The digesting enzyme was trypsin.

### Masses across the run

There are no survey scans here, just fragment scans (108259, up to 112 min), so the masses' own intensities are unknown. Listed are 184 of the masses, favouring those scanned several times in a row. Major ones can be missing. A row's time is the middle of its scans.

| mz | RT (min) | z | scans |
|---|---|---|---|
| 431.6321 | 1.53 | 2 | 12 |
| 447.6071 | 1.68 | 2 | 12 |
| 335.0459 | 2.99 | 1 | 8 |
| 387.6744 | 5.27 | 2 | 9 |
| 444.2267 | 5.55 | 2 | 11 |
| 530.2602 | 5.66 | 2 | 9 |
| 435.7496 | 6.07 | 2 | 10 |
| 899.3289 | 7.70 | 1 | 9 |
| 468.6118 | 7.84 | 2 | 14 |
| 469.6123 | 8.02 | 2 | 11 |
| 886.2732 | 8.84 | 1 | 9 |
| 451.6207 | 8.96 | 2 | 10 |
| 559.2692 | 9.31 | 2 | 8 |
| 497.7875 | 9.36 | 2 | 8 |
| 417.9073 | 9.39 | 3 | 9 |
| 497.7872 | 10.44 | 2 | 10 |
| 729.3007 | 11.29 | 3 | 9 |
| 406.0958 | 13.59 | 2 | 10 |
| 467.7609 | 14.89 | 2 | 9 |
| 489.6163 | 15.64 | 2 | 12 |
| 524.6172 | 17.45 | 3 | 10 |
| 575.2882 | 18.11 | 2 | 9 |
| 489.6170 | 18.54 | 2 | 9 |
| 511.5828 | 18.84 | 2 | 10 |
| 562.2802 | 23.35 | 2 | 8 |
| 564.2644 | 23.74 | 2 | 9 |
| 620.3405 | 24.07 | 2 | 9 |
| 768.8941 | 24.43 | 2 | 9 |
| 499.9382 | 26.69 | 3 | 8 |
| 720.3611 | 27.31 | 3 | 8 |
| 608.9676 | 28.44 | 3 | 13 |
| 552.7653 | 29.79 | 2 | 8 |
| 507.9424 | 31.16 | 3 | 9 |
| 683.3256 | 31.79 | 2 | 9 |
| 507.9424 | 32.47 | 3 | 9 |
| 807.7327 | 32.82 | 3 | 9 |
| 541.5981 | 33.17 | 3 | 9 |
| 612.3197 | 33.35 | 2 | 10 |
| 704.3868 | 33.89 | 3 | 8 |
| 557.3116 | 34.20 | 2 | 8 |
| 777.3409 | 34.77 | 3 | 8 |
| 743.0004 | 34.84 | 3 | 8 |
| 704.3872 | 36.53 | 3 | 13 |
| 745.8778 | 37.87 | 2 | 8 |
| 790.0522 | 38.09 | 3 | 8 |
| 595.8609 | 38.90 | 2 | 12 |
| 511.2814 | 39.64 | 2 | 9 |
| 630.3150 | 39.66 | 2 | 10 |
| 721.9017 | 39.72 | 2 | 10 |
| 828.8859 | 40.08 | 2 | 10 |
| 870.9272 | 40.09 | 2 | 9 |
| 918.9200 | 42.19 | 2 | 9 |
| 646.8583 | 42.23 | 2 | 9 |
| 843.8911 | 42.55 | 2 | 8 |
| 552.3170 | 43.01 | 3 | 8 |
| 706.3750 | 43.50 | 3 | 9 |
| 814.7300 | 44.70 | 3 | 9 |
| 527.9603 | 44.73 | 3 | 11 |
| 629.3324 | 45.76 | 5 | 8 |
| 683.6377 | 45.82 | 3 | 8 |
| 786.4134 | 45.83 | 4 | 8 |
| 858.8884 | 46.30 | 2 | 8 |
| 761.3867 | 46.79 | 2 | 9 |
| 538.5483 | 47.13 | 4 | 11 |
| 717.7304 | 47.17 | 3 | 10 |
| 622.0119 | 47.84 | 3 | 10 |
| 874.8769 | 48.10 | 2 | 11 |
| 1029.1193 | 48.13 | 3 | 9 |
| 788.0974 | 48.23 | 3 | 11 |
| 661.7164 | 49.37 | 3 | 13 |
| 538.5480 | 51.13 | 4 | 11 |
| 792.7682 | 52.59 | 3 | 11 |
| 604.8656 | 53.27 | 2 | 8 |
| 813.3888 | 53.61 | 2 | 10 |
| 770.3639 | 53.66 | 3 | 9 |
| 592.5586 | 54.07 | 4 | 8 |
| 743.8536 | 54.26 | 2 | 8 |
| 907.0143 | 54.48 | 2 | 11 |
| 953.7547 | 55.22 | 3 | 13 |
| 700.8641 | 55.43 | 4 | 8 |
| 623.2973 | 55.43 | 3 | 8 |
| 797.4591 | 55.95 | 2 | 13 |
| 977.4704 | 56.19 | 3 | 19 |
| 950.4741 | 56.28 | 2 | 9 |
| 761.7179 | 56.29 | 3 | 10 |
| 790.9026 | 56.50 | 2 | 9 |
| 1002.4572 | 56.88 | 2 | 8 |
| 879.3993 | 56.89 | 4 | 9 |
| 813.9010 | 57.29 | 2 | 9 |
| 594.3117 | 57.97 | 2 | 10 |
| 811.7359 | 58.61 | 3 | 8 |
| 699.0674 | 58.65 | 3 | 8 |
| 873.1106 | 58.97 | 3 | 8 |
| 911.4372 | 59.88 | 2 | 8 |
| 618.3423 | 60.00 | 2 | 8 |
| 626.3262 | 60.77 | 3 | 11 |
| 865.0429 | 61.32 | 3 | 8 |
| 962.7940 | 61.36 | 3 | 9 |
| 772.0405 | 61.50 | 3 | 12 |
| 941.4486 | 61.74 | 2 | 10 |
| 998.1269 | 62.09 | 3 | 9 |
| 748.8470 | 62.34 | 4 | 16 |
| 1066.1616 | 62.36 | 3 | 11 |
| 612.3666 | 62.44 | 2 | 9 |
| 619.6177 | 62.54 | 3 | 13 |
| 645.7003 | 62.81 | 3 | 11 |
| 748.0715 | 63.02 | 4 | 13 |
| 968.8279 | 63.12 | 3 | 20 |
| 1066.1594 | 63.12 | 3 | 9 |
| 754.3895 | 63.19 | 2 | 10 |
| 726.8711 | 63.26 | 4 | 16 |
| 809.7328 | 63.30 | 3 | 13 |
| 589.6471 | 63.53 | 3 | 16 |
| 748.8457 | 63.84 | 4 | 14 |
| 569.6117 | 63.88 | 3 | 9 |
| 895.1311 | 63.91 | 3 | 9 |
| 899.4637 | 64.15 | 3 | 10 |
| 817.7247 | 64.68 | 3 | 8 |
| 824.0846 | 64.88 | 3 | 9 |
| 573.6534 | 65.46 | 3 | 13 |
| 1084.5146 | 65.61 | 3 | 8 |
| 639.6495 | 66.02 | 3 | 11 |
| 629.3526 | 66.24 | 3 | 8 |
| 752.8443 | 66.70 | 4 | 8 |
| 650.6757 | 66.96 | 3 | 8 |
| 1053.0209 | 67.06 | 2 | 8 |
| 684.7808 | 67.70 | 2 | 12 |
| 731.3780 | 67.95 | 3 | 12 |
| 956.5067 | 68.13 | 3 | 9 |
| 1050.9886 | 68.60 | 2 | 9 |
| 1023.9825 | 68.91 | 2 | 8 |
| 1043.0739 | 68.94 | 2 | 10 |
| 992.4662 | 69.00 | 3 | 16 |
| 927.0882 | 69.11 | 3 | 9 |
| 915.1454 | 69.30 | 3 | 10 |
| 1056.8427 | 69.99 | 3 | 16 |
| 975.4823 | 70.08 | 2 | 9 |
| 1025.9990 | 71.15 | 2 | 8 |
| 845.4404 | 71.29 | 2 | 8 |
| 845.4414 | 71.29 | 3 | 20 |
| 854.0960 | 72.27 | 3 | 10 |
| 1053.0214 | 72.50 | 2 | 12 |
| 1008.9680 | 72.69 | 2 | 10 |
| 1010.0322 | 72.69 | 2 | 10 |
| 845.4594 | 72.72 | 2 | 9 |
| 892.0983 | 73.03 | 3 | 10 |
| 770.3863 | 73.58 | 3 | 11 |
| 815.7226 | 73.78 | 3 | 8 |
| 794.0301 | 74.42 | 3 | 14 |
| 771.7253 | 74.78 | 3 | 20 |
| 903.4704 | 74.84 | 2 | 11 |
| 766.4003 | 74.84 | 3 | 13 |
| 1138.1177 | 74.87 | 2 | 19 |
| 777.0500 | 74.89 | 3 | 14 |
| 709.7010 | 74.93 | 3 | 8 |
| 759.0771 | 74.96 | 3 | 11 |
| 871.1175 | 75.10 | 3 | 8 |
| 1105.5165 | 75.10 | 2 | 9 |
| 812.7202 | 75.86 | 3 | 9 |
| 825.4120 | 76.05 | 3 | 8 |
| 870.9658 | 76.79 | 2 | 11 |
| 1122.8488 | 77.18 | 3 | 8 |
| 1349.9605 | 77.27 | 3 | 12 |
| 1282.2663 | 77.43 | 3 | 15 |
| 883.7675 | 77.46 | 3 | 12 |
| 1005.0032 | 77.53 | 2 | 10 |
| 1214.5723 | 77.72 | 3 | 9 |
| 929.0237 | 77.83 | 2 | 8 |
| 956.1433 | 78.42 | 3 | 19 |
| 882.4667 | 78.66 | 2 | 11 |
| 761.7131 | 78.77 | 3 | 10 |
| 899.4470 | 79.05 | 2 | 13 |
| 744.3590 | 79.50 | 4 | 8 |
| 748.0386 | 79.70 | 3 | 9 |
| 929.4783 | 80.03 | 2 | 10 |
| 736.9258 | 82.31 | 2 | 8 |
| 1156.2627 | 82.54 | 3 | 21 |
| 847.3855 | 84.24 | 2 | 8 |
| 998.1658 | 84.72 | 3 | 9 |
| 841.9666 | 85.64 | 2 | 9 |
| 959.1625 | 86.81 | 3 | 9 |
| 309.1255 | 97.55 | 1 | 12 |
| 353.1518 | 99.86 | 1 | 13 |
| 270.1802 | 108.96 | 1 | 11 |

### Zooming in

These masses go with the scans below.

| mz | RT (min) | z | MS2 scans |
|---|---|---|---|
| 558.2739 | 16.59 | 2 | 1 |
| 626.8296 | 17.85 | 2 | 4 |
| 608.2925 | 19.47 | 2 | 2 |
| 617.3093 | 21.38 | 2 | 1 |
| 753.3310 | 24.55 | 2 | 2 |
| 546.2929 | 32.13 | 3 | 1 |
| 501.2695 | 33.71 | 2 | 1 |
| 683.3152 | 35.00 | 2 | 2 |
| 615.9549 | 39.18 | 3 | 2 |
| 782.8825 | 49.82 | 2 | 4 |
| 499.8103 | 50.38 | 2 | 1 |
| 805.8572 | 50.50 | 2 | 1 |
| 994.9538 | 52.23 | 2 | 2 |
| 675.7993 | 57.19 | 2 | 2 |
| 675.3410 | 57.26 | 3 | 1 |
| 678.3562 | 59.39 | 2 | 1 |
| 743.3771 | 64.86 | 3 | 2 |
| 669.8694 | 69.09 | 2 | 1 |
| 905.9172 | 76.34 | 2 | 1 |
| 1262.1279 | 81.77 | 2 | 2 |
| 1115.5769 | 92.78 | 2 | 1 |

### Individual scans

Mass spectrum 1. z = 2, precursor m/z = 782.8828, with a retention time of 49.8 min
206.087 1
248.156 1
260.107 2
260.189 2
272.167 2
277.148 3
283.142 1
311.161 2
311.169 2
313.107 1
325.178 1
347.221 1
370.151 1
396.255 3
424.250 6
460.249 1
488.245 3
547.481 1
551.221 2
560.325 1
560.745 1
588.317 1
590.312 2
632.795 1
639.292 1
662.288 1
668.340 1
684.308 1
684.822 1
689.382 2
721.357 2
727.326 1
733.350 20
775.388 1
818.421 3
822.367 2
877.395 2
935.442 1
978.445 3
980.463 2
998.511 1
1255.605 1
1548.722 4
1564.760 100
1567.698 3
Best match: VPNLYC[+57.0215]EVNESIK (99%)
Fragment ions: 311.169 (b3), 424.250 (b4), 590.312 (y5), 684.822 (y11++), 689.382 (y6), 733.350 (y12++), 818.421 (y7), 978.445 (y8), 1564.760 (precursor)

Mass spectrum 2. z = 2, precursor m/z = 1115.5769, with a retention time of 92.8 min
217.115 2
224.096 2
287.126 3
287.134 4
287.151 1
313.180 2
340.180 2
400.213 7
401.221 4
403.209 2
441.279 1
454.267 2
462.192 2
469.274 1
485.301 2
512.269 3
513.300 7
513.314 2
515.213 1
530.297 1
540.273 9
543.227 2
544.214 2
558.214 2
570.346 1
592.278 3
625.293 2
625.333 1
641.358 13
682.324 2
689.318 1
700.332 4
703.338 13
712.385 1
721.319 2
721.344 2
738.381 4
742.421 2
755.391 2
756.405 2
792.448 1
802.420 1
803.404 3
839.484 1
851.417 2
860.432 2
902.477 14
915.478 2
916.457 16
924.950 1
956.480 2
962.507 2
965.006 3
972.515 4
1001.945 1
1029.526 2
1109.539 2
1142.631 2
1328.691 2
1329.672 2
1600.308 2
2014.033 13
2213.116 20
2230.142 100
Best match: SAQILQNFADLINVYHVSPT (99%)
Fragment ions: 217.115 (y2), 287.134 (b3), 400.213 (b4), 469.274 (int. ILQN), 513.300 (b5), 540.273 (y5), 641.358 (b6), 703.338 (y6), 738.381 (y13++), 755.391 (b7), 802.420 (y7), 902.477 (b8), 916.457 (y8), 956.480 (b9-NH3), 972.515 (y17++), 1029.526 (y9), 1142.631 (y10), 1328.691 (y12), 2014.033 (b18), 2230.142 (precursor)

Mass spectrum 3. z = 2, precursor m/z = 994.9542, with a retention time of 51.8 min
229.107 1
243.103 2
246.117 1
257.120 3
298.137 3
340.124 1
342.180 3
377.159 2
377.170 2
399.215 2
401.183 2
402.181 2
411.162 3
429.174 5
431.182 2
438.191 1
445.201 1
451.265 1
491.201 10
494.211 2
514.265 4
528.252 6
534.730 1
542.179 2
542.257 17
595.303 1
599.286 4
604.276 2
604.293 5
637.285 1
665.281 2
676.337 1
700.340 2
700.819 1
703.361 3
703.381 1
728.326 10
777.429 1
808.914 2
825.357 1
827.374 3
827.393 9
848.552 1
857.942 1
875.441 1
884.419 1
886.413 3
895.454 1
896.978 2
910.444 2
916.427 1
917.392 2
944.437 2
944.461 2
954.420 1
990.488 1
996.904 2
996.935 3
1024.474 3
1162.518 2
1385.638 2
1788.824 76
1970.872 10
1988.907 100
Best match: AEPMLGEVGDDATVINDDK (99%)
Fragment ions: 298.137 (b3), 377.170 (y3), 401.183 (a4), 411.162 (b4-H2O), 429.174 (b4), 491.201 (y4), 514.265 (a5), 542.257 (b5), 599.286 (b6), 604.293 (y5), 703.361 (y6), 728.326 (b7), 827.393 (b8), 875.441 (y8), 884.419 (b9), 886.413 (y17-NH3++), 990.488 (y9), 1162.518 (y11), 1385.638 (b14), 1788.824 (y17), 1988.907 (precursor)

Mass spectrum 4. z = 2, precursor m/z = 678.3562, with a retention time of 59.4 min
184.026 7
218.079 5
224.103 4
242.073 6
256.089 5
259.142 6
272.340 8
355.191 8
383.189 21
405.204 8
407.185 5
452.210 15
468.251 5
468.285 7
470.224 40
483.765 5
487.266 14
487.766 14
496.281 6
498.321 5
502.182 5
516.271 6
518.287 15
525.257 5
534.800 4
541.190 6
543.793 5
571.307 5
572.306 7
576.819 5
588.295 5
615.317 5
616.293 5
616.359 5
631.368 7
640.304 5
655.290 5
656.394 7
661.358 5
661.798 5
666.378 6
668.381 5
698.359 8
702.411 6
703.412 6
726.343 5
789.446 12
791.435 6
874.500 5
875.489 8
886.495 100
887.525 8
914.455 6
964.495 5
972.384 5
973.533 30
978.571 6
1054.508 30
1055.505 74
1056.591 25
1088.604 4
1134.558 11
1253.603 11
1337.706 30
Best match: [-17.0265]-QSALSPSAIITER (99%)
Fragment ions: 383.189 (b4), 405.204 (y3), 452.210 (b5-H2O), 470.224 (b5), 487.266 (y9++), 487.766 (y9++ isotope), 518.287 (y4), 534.800 (y10-H2O++), 631.368 (y5), 702.411 (y6), 789.446 (y7), 886.495 (y8), 973.533 (y9)

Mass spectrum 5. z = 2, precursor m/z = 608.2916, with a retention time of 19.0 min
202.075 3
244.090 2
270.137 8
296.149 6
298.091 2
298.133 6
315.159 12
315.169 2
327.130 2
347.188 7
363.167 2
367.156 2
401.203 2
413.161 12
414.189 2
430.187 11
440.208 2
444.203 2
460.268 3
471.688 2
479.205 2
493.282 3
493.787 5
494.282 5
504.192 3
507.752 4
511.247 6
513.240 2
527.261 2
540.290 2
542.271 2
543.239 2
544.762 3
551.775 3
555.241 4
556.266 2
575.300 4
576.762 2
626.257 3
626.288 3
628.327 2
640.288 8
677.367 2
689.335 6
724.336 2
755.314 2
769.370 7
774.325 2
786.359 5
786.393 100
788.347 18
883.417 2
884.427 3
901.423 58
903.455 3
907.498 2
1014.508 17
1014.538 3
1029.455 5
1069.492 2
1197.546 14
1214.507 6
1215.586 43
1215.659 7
Best match: SNIDPNDLAEK (99%)
Fragment ions: 298.133 (b3-NH3), 315.169 (b3), 327.130 (int. DPN), 347.188 (y3), 413.161 (b4-NH3), 430.187 (b4), 440.208 (int. NIDP), 460.268 (y4), 507.752 (y9++), 511.247 (int. PNDLA), 556.266 (y10-NH3++), 575.300 (y5), 640.288 (int. PNDLAE), 689.335 (y6), 769.370 (y7-NH3), 786.393 (y7), 883.417 (y8-H2O), 901.423 (y8), 1014.508 (y9), 1069.492 (b10)

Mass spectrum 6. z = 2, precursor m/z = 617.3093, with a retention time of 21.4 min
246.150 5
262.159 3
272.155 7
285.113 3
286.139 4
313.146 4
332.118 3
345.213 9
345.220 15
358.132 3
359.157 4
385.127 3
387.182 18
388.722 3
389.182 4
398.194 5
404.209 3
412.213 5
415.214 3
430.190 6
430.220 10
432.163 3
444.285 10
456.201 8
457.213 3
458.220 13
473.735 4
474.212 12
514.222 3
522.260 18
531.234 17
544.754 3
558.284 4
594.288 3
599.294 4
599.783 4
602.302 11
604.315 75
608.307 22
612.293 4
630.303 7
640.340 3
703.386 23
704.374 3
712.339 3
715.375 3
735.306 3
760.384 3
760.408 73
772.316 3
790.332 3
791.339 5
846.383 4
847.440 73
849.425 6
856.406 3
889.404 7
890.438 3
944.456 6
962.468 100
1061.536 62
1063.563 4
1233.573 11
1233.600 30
Best match: TAVDSGVC[+57.0215]VVAR (99%)
Fragment ions: 246.150 (y2), 272.155 (b3), 286.139 (int. AVD), 345.220 (y3), 387.182 (b4), 415.214 (y8-H2O++), 444.285 (y4), 456.201 (b5-H2O), 474.212 (b5), 522.260 (y10-H2O++), 531.234 (b6), 558.284 (y11-NH3++), 604.315 (y5), 608.307 (precursor-H2O++), 612.293 (b7-H2O), 630.303 (b7), 703.386 (y6), 760.408 (y7), 772.316 (b8-H2O), 790.332 (b8), 847.440 (y8), 889.404 (b9), 944.456 (y9-H2O), 962.468 (y9), 1061.536 (y10)

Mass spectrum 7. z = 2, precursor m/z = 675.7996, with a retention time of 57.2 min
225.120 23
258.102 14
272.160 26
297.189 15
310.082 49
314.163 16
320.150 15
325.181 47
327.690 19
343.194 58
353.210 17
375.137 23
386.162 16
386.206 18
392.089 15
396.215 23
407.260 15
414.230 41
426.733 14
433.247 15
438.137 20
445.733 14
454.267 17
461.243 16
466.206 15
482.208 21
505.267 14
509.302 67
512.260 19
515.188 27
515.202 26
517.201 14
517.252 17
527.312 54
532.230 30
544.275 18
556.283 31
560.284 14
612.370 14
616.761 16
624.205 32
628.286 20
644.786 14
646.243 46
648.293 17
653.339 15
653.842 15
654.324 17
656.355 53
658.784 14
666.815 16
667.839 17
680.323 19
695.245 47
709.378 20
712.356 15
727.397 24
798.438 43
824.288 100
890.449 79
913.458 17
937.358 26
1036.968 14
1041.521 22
Best match: GLTAAIEAADQMC[+57.0215] (99%)
Fragment ions: 272.160 (b3), 310.082 (y2), 325.181 (b4-H2O), 343.194 (b4), 386.162 (int. AADQ), 396.215 (b5-H2O), 414.230 (b5), 438.137 (y3), 509.302 (b6-H2O), 527.312 (b6), 624.205 (y5), 656.355 (b7), 695.245 (y6), 709.378 (b8-H2O), 727.397 (b8), 798.438 (b9), 824.288 (y7), 913.458 (b10), 937.358 (y8), 1041.521 (b11)

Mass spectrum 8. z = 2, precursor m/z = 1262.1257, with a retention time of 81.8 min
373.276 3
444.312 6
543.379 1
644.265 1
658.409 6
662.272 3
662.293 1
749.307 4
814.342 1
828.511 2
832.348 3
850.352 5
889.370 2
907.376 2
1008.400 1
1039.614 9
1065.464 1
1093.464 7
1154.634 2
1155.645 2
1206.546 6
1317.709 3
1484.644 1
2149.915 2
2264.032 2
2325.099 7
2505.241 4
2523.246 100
Best match: VVTC[+57.0215]SDSTGWIYDPNGIDVALLK (99%)
Fragment ions: 373.276 (y3), 444.312 (y4), 543.379 (y5), 644.265 (b6-H2O), 658.409 (y6), 662.272 (b6), 749.307 (b7), 828.511 (y8), 832.348 (b8-H2O), 850.352 (b8), 889.370 (b9-H2O), 907.376 (b9), 1039.614 (y10), 1065.464 (a10), 1093.464 (b10), 1154.634 (y11), 1155.645 (y11 isotope), 1206.546 (b11), 1317.709 (y12), 1484.644 (b13), 2264.032 (b21), 2325.099 (y21)

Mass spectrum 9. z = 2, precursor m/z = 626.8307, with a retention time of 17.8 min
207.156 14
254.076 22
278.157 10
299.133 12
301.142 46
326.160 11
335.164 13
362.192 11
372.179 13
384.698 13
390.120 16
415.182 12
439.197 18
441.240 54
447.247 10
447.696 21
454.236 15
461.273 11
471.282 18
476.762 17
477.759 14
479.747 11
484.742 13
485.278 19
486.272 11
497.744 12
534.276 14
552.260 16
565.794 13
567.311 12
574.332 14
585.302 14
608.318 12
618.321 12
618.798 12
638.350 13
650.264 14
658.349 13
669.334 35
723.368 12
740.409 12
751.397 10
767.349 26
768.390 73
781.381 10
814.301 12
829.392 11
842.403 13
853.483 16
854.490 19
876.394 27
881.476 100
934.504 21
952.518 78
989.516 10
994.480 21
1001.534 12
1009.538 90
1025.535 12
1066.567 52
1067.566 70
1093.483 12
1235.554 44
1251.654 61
Best match: RAPEGTGVIAGGPA (99%)
Fragment ions: 326.160 (b7-H2O++), 335.164 (b7++), 384.698 (b8++), 441.240 (b9++), 454.236 (b4), 476.762 (b10++), 485.278 (y6), 618.321 (precursor-NH3++), 669.334 (b7), 768.390 (b8), 853.483 (a9), 881.476 (b9), 934.504 (b10-H2O), 952.518 (b10), 1009.538 (b11), 1025.535 (y12), 1066.567 (b12)

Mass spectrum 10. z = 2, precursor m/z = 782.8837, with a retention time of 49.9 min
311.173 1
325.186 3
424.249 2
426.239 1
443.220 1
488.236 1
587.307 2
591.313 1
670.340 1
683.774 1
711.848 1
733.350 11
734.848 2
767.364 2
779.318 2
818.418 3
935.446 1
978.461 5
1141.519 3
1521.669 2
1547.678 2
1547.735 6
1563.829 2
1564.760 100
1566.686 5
The same precursor as scan 1 and at about the same time. The peaks in common include that scan's b3, b4, y7, y8 and y12++.
Best match: VPNLYC[+57.0215]EVNESIK (90%)
Fragment ions: 311.173 (b3), 424.249 (b4), 587.307 (b5), 733.350 (y12++), 818.418 (y7), 978.461 (y8), 1141.519 (y9), 1564.760 (precursor)

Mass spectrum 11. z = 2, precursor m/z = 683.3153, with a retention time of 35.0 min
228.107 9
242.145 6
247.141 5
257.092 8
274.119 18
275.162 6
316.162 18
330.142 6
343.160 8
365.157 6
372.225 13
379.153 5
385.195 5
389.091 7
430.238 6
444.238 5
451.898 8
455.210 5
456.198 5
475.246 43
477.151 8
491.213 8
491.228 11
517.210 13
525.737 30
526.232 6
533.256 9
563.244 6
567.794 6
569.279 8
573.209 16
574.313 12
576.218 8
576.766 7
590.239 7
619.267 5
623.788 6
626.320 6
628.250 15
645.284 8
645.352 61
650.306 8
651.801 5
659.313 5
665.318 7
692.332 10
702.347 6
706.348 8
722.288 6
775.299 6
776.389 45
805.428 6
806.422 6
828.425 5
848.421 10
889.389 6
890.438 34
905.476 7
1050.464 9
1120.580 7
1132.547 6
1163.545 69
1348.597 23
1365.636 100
Best match: MALC[+57.0215]NMAVEAGAK (99%)
Fragment ions: 316.162 (b3), 475.246 (y5), 525.737 (y10++), 573.209 (b5-NH3), 574.313 (y6), 590.239 (b5), 645.352 (y7), 775.299 (b7-NH3), 776.389 (y8), 890.438 (y9), 1050.464 (y10), 1163.545 (y11)

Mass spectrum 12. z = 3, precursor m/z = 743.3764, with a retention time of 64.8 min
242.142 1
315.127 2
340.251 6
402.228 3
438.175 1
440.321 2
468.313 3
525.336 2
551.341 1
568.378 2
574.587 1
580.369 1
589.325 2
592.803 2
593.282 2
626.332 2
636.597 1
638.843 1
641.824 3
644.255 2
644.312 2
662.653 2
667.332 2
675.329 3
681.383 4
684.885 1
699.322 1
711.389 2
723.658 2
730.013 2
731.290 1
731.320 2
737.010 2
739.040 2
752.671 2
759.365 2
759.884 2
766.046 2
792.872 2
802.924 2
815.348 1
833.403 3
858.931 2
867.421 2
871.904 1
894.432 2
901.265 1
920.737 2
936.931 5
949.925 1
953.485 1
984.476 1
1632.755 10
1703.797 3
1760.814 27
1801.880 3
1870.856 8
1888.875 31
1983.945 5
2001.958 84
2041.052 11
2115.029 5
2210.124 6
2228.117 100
Best match: unidentified

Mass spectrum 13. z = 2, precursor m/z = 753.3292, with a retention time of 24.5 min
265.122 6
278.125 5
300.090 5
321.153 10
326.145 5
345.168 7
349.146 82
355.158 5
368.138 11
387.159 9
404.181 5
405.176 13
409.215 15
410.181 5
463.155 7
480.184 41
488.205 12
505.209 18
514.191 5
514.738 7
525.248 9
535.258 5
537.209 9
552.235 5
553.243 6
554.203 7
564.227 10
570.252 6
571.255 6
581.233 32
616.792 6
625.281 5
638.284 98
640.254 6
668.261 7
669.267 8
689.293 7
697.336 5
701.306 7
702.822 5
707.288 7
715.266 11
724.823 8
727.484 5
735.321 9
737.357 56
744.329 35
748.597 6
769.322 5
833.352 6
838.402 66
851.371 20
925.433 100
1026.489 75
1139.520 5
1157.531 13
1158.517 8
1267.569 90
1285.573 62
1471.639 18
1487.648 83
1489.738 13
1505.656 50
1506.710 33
Best match: GYQMTSTVNDAYR (99%)
Fragment ions: 321.153 (a3), 349.146 (b3), 409.215 (y3), 463.155 (b4-NH3), 480.184 (b4), 553.243 (a5), 570.252 (y10-H2O++), 581.233 (b5), 638.284 (y5), 668.261 (b6), 724.823 (y12++), 737.357 (y6), 744.329 (precursor-H2O++), 769.322 (b7), 838.402 (y7), 851.371 (b8-NH3), 925.433 (y8), 1026.489 (y9), 1139.520 (y10-H2O), 1157.531 (y10), 1267.569 (y11-H2O), 1285.573 (y11), 1505.656 (precursor)

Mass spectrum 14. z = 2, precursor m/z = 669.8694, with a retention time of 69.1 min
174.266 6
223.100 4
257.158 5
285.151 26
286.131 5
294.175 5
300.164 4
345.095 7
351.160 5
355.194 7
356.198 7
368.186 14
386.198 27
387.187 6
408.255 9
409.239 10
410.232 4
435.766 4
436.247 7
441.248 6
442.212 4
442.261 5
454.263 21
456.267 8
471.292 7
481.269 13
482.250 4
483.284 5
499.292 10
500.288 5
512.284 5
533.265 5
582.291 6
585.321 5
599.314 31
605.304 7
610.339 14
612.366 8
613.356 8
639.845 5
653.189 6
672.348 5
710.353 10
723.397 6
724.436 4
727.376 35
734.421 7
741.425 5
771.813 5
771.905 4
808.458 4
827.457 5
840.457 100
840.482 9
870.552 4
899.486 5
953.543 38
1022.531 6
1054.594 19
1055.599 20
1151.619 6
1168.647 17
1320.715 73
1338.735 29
Best match: [+57.0215]-INTILQSAFFK (85%)
Fragment ions: 257.158 (a2), 285.151 (b2), 300.164 (y5++), 355.194 (y6-H2O++), 368.186 (b3-H2O), 386.198 (b3), 441.248 (y3), 442.261 (int. NTIL), 471.292 (a4), 481.269 (b4-H2O), 499.292 (b4), 512.284 (y4), 582.291 (y5-NH3), 599.314 (y5), 612.366 (b5), 710.353 (y6-NH3), 723.397 (b6-NH3), 727.376 (y6), 827.457 (b7), 840.457 (y7), 953.543 (y8), 1054.594 (y9), 1055.599 (y9 isotope), 1151.619 (y10-NH3), 1168.647 (y10), 1338.735 (precursor)

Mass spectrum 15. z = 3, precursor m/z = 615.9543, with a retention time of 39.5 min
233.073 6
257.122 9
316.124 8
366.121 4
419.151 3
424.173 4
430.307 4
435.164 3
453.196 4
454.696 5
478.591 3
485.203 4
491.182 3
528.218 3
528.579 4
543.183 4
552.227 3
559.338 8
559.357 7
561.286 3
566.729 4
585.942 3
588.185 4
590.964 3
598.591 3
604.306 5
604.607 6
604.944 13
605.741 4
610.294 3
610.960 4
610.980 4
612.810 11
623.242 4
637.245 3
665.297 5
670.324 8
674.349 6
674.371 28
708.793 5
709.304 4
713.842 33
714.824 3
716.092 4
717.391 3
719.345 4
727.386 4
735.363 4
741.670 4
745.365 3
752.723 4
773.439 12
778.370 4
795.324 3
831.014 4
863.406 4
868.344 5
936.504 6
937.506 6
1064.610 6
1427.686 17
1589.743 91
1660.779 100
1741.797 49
Best match: NAAYSDC[+57.0215]KYVDELVAK (99%)
Fragment ions: 257.122 (b3), 430.307 (y4), 528.218 (b9-H2O++), 559.338 (y5), 604.306 (y10-NH3++), 610.294 (precursor-NH3+++), 612.810 (y10++), 670.324 (y11++), 674.371 (y6), 708.793 (b12++), 713.842 (y12++), 773.439 (y7), 936.504 (y8), 937.506 (y8 isotope), 1064.610 (y9), 1589.743 (y13), 1660.779 (y14)

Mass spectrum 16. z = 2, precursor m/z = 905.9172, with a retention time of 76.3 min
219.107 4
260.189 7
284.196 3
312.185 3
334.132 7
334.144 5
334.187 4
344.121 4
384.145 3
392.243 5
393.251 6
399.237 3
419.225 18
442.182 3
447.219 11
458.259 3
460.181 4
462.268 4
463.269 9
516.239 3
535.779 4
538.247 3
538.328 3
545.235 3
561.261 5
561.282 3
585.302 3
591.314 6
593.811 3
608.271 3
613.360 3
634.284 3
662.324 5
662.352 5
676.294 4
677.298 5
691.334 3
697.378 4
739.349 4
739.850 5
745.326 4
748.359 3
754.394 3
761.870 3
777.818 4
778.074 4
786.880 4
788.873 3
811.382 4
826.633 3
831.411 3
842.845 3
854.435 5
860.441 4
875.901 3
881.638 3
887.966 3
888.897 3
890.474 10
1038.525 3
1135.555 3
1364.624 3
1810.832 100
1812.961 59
Best match: FADLNDNMDLAEAMLK (90%)
Fragment ions: 334.144 (b3), 419.225 (a4), 447.219 (b4), 462.268 (y4), 561.261 (b5), 591.314 (y5), 662.352 (y6), 676.294 (b6), 739.349 (y13++), 739.850 (y13++ isotope), 890.474 (y8), 1135.555 (y10), 1364.624 (y12), 1810.832 (precursor)

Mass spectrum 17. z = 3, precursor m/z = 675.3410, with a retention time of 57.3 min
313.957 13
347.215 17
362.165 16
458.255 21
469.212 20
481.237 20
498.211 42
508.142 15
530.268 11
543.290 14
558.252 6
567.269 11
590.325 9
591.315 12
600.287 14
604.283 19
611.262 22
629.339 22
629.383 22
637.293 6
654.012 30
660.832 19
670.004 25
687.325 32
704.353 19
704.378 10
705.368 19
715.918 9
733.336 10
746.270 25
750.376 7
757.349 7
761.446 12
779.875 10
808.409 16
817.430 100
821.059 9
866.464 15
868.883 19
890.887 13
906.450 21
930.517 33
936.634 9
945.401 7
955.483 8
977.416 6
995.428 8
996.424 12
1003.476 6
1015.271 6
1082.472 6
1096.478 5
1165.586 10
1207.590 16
Best match: TDRISC[+57.0215]FDVILNNEVTK (90%)
Fragment ions: 458.255 (y4-H2O), 498.211 (b8++), 590.325 (y5), 604.283 (b10++), 660.832 (b11++), 687.325 (y6-NH3), 704.353 (y6), 733.336 (b6), 817.430 (y7), 930.517 (y8), 977.416 (b8-H2O), 995.428 (b8), 1207.590 (b10)

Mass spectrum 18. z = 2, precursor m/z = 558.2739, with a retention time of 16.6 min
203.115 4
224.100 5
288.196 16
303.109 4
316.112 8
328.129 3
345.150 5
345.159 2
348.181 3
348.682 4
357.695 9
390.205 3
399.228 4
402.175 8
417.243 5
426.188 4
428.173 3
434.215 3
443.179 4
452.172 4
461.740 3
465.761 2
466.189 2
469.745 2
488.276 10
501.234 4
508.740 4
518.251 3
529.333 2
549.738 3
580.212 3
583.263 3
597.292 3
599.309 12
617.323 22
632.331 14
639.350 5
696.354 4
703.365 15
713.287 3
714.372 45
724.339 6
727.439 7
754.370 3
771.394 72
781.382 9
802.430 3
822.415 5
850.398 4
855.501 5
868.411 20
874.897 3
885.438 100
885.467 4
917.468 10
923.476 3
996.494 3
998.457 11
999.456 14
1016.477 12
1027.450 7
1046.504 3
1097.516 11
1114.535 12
Best match: VMNGPEAEIR (99%)
Fragment ions: 288.196 (y2), 303.109 (int. MNG), 328.129 (b3-NH3), 345.159 (b3), 348.682 (y6-H2O++), 357.695 (y6++), 399.228 (y3-H2O), 402.175 (b4), 417.243 (y3), 434.215 (y8-H2O++), 488.276 (y4), 508.740 (y9++), 599.309 (y5-H2O), 617.323 (y5), 696.354 (y6-H2O), 714.372 (y6), 754.370 (y7-NH3), 771.394 (y7), 868.411 (y8-NH3), 885.438 (y8), 998.457 (y9-H2O), 999.456 (y9-NH3), 1016.477 (y9)

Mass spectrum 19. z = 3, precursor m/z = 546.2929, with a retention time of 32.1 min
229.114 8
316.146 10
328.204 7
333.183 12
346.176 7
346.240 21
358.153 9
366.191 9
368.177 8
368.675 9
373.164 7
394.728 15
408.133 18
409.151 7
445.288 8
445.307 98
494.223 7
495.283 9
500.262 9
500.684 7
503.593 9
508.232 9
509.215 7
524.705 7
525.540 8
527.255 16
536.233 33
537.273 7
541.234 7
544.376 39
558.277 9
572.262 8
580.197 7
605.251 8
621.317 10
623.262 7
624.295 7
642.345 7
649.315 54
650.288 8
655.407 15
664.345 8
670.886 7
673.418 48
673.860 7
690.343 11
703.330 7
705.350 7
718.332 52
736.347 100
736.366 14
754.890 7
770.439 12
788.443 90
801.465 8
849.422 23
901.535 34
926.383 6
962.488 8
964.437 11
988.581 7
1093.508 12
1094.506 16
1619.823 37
Best match: KYDEISIDEVVAKK (99%)
Fragment ions: 316.146 (int. SID), 328.204 (y6-H2O++), 346.240 (y3), 368.675 (b6++), 394.728 (y7++), 445.307 (y4), 503.593 (y13+++), 508.232 (a4), 536.233 (b4), 544.376 (y5), 621.317 (a5), 649.315 (b5), 655.407 (y6-H2O), 664.345 (y12-H2O++), 673.418 (y6), 718.332 (b6-H2O), 736.347 (b6), 754.890 (y13++), 770.439 (y7-H2O), 788.443 (y7), 849.422 (b7), 901.535 (y8), 964.437 (b8), 988.581 (y9), 1093.508 (b9), 1094.506 (b9 isotope)

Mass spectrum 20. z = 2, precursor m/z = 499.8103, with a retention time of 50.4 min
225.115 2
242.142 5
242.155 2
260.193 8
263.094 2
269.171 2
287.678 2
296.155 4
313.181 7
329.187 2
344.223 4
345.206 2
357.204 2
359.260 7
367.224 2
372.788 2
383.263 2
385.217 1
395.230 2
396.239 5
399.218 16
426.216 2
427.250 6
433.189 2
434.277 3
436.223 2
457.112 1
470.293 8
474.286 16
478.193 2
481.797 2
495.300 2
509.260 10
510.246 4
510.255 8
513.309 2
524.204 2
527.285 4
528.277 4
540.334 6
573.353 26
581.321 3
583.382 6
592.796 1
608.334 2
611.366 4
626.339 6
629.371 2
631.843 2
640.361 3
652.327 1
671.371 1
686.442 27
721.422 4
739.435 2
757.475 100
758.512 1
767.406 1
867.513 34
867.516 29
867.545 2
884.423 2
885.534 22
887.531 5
Best match: IQALVDVLK (99%)
Fragment ions: 242.155 (b2), 260.193 (y2), 296.155 (b3-NH3), 313.181 (b3), 359.260 (y3), 399.218 (int. ALVD), 427.250 (int. LVDV), 434.277 (y8-H2O++), 474.286 (y4), 573.353 (y5), 640.361 (b6), 686.442 (y6), 721.422 (b7-H2O), 739.435 (b7), 757.475 (y7), 867.516 (y8-H2O), 885.534 (y8)

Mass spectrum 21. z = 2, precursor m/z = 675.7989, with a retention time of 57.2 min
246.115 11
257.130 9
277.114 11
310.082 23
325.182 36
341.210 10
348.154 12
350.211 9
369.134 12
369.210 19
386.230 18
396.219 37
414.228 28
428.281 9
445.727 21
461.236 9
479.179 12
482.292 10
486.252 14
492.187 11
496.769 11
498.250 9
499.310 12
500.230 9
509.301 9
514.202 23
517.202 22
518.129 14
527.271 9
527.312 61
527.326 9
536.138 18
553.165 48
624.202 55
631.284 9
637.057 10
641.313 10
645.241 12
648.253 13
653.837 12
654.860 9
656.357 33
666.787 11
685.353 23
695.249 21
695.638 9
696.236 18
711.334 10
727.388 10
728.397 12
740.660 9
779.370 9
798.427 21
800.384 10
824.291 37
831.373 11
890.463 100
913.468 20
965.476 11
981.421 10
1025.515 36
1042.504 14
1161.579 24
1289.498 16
Same precursor as scan 7 and at about the same time. The peaks in common include scan 7's b7, b8, b9, b10, y2, y5, y6 and y7.
Best match: GLTAAIEAADQMC[+57.0215] (99%)
Fragment ions: 310.082 (y2), 325.182 (b4-H2O), 396.219 (b5-H2O), 414.228 (b5), 509.301 (b6-H2O), 527.326 (b6), 536.138 (y4-NH3), 553.165 (y4), 624.202 (y5), 656.357 (b7), 666.787 (precursor-H2O++), 695.249 (y6), 727.388 (b8), 798.427 (b9), 824.291 (y7), 913.468 (b10)

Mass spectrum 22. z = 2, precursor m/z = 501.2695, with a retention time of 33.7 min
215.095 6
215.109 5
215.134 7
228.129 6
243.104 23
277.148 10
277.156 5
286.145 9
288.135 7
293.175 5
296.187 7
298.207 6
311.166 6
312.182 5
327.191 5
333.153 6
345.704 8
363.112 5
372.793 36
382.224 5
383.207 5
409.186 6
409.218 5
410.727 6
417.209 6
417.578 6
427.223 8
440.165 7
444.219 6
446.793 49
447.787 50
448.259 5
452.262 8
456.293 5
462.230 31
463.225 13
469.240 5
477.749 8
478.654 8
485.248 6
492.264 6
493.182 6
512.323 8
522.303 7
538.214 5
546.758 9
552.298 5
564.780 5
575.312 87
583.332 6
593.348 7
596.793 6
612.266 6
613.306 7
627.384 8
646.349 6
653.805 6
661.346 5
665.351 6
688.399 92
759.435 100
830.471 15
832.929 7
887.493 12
Best match: GGGAALLWEK (99%)
Fragment ions: 243.104 (b4), 409.218 (b6-H2O), 427.223 (b6), 444.219 (y3-H2O), 462.230 (y3), 492.264 (precursor-H2O++), 522.303 (b7-H2O), 575.312 (y4), 688.399 (y5), 759.435 (y6), 830.471 (y7), 887.493 (y8)

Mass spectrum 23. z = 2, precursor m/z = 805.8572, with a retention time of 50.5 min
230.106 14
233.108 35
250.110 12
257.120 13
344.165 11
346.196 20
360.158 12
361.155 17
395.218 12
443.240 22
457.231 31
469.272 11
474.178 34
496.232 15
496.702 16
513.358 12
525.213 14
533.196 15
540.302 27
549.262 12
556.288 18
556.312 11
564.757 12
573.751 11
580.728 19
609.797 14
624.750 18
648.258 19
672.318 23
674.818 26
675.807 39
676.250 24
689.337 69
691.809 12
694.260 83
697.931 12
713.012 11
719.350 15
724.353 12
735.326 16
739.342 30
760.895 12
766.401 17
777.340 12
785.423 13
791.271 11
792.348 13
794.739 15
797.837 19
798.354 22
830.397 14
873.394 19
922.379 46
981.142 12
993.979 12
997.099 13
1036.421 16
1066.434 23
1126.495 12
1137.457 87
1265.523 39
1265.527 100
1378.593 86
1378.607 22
Best match: SAAEDGYDISGAQIVD (90%)
Fragment ions: 346.196 (y3), 457.231 (y4-NH3), 474.178 (b5), 672.318 (y7-NH3), 676.250 (b7-H2O), 689.337 (y7), 694.260 (b7), 791.271 (b8-H2O), 922.379 (b9), 1066.434 (b11), 1137.457 (b12), 1265.527 (b13), 1378.607 (b14)

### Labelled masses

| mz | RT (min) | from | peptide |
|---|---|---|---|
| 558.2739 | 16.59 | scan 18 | VMNGPEAEIR |
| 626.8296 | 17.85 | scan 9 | RAPEGTGVIAGGPA |
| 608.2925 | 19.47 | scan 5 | SNIDPNDLAEK |
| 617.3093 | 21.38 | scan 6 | TAVDSGVC[+57.0215]VVAR |
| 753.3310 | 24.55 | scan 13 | GYQMTSTVNDAYR |
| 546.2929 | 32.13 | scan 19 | KYDEISIDEVVAKK |
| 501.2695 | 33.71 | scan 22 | GGGAALLWEK |
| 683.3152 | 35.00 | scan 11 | MALC[+57.0215]NMAVEAGAK |
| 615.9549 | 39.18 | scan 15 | NAAYSDC[+57.0215]KYVDELVAK |
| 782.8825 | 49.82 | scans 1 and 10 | VPNLYC[+57.0215]EVNESIK |
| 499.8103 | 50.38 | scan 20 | IQALVDVLK |
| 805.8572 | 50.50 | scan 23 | SAAEDGYDISGAQIVD |
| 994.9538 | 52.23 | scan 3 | AEPMLGEVGDDATVINDDK |
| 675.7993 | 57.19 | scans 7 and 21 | GLTAAIEAADQMC[+57.0215] |
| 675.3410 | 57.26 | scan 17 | TDRISC[+57.0215]FDVILNNEVTK |
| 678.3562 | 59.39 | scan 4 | [-17.0265]-QSALSPSAIITER |
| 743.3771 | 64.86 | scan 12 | unlabelled |
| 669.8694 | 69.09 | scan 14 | [+57.0215]-INTILQSAFFK |
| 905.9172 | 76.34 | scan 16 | FADLNDNMDLAEAMLK |
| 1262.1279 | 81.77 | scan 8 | VVTC[+57.0215]SDSTGWIYDPNGIDVALLK |
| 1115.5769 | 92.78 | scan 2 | SAQILQNFADLINVYHVSPT |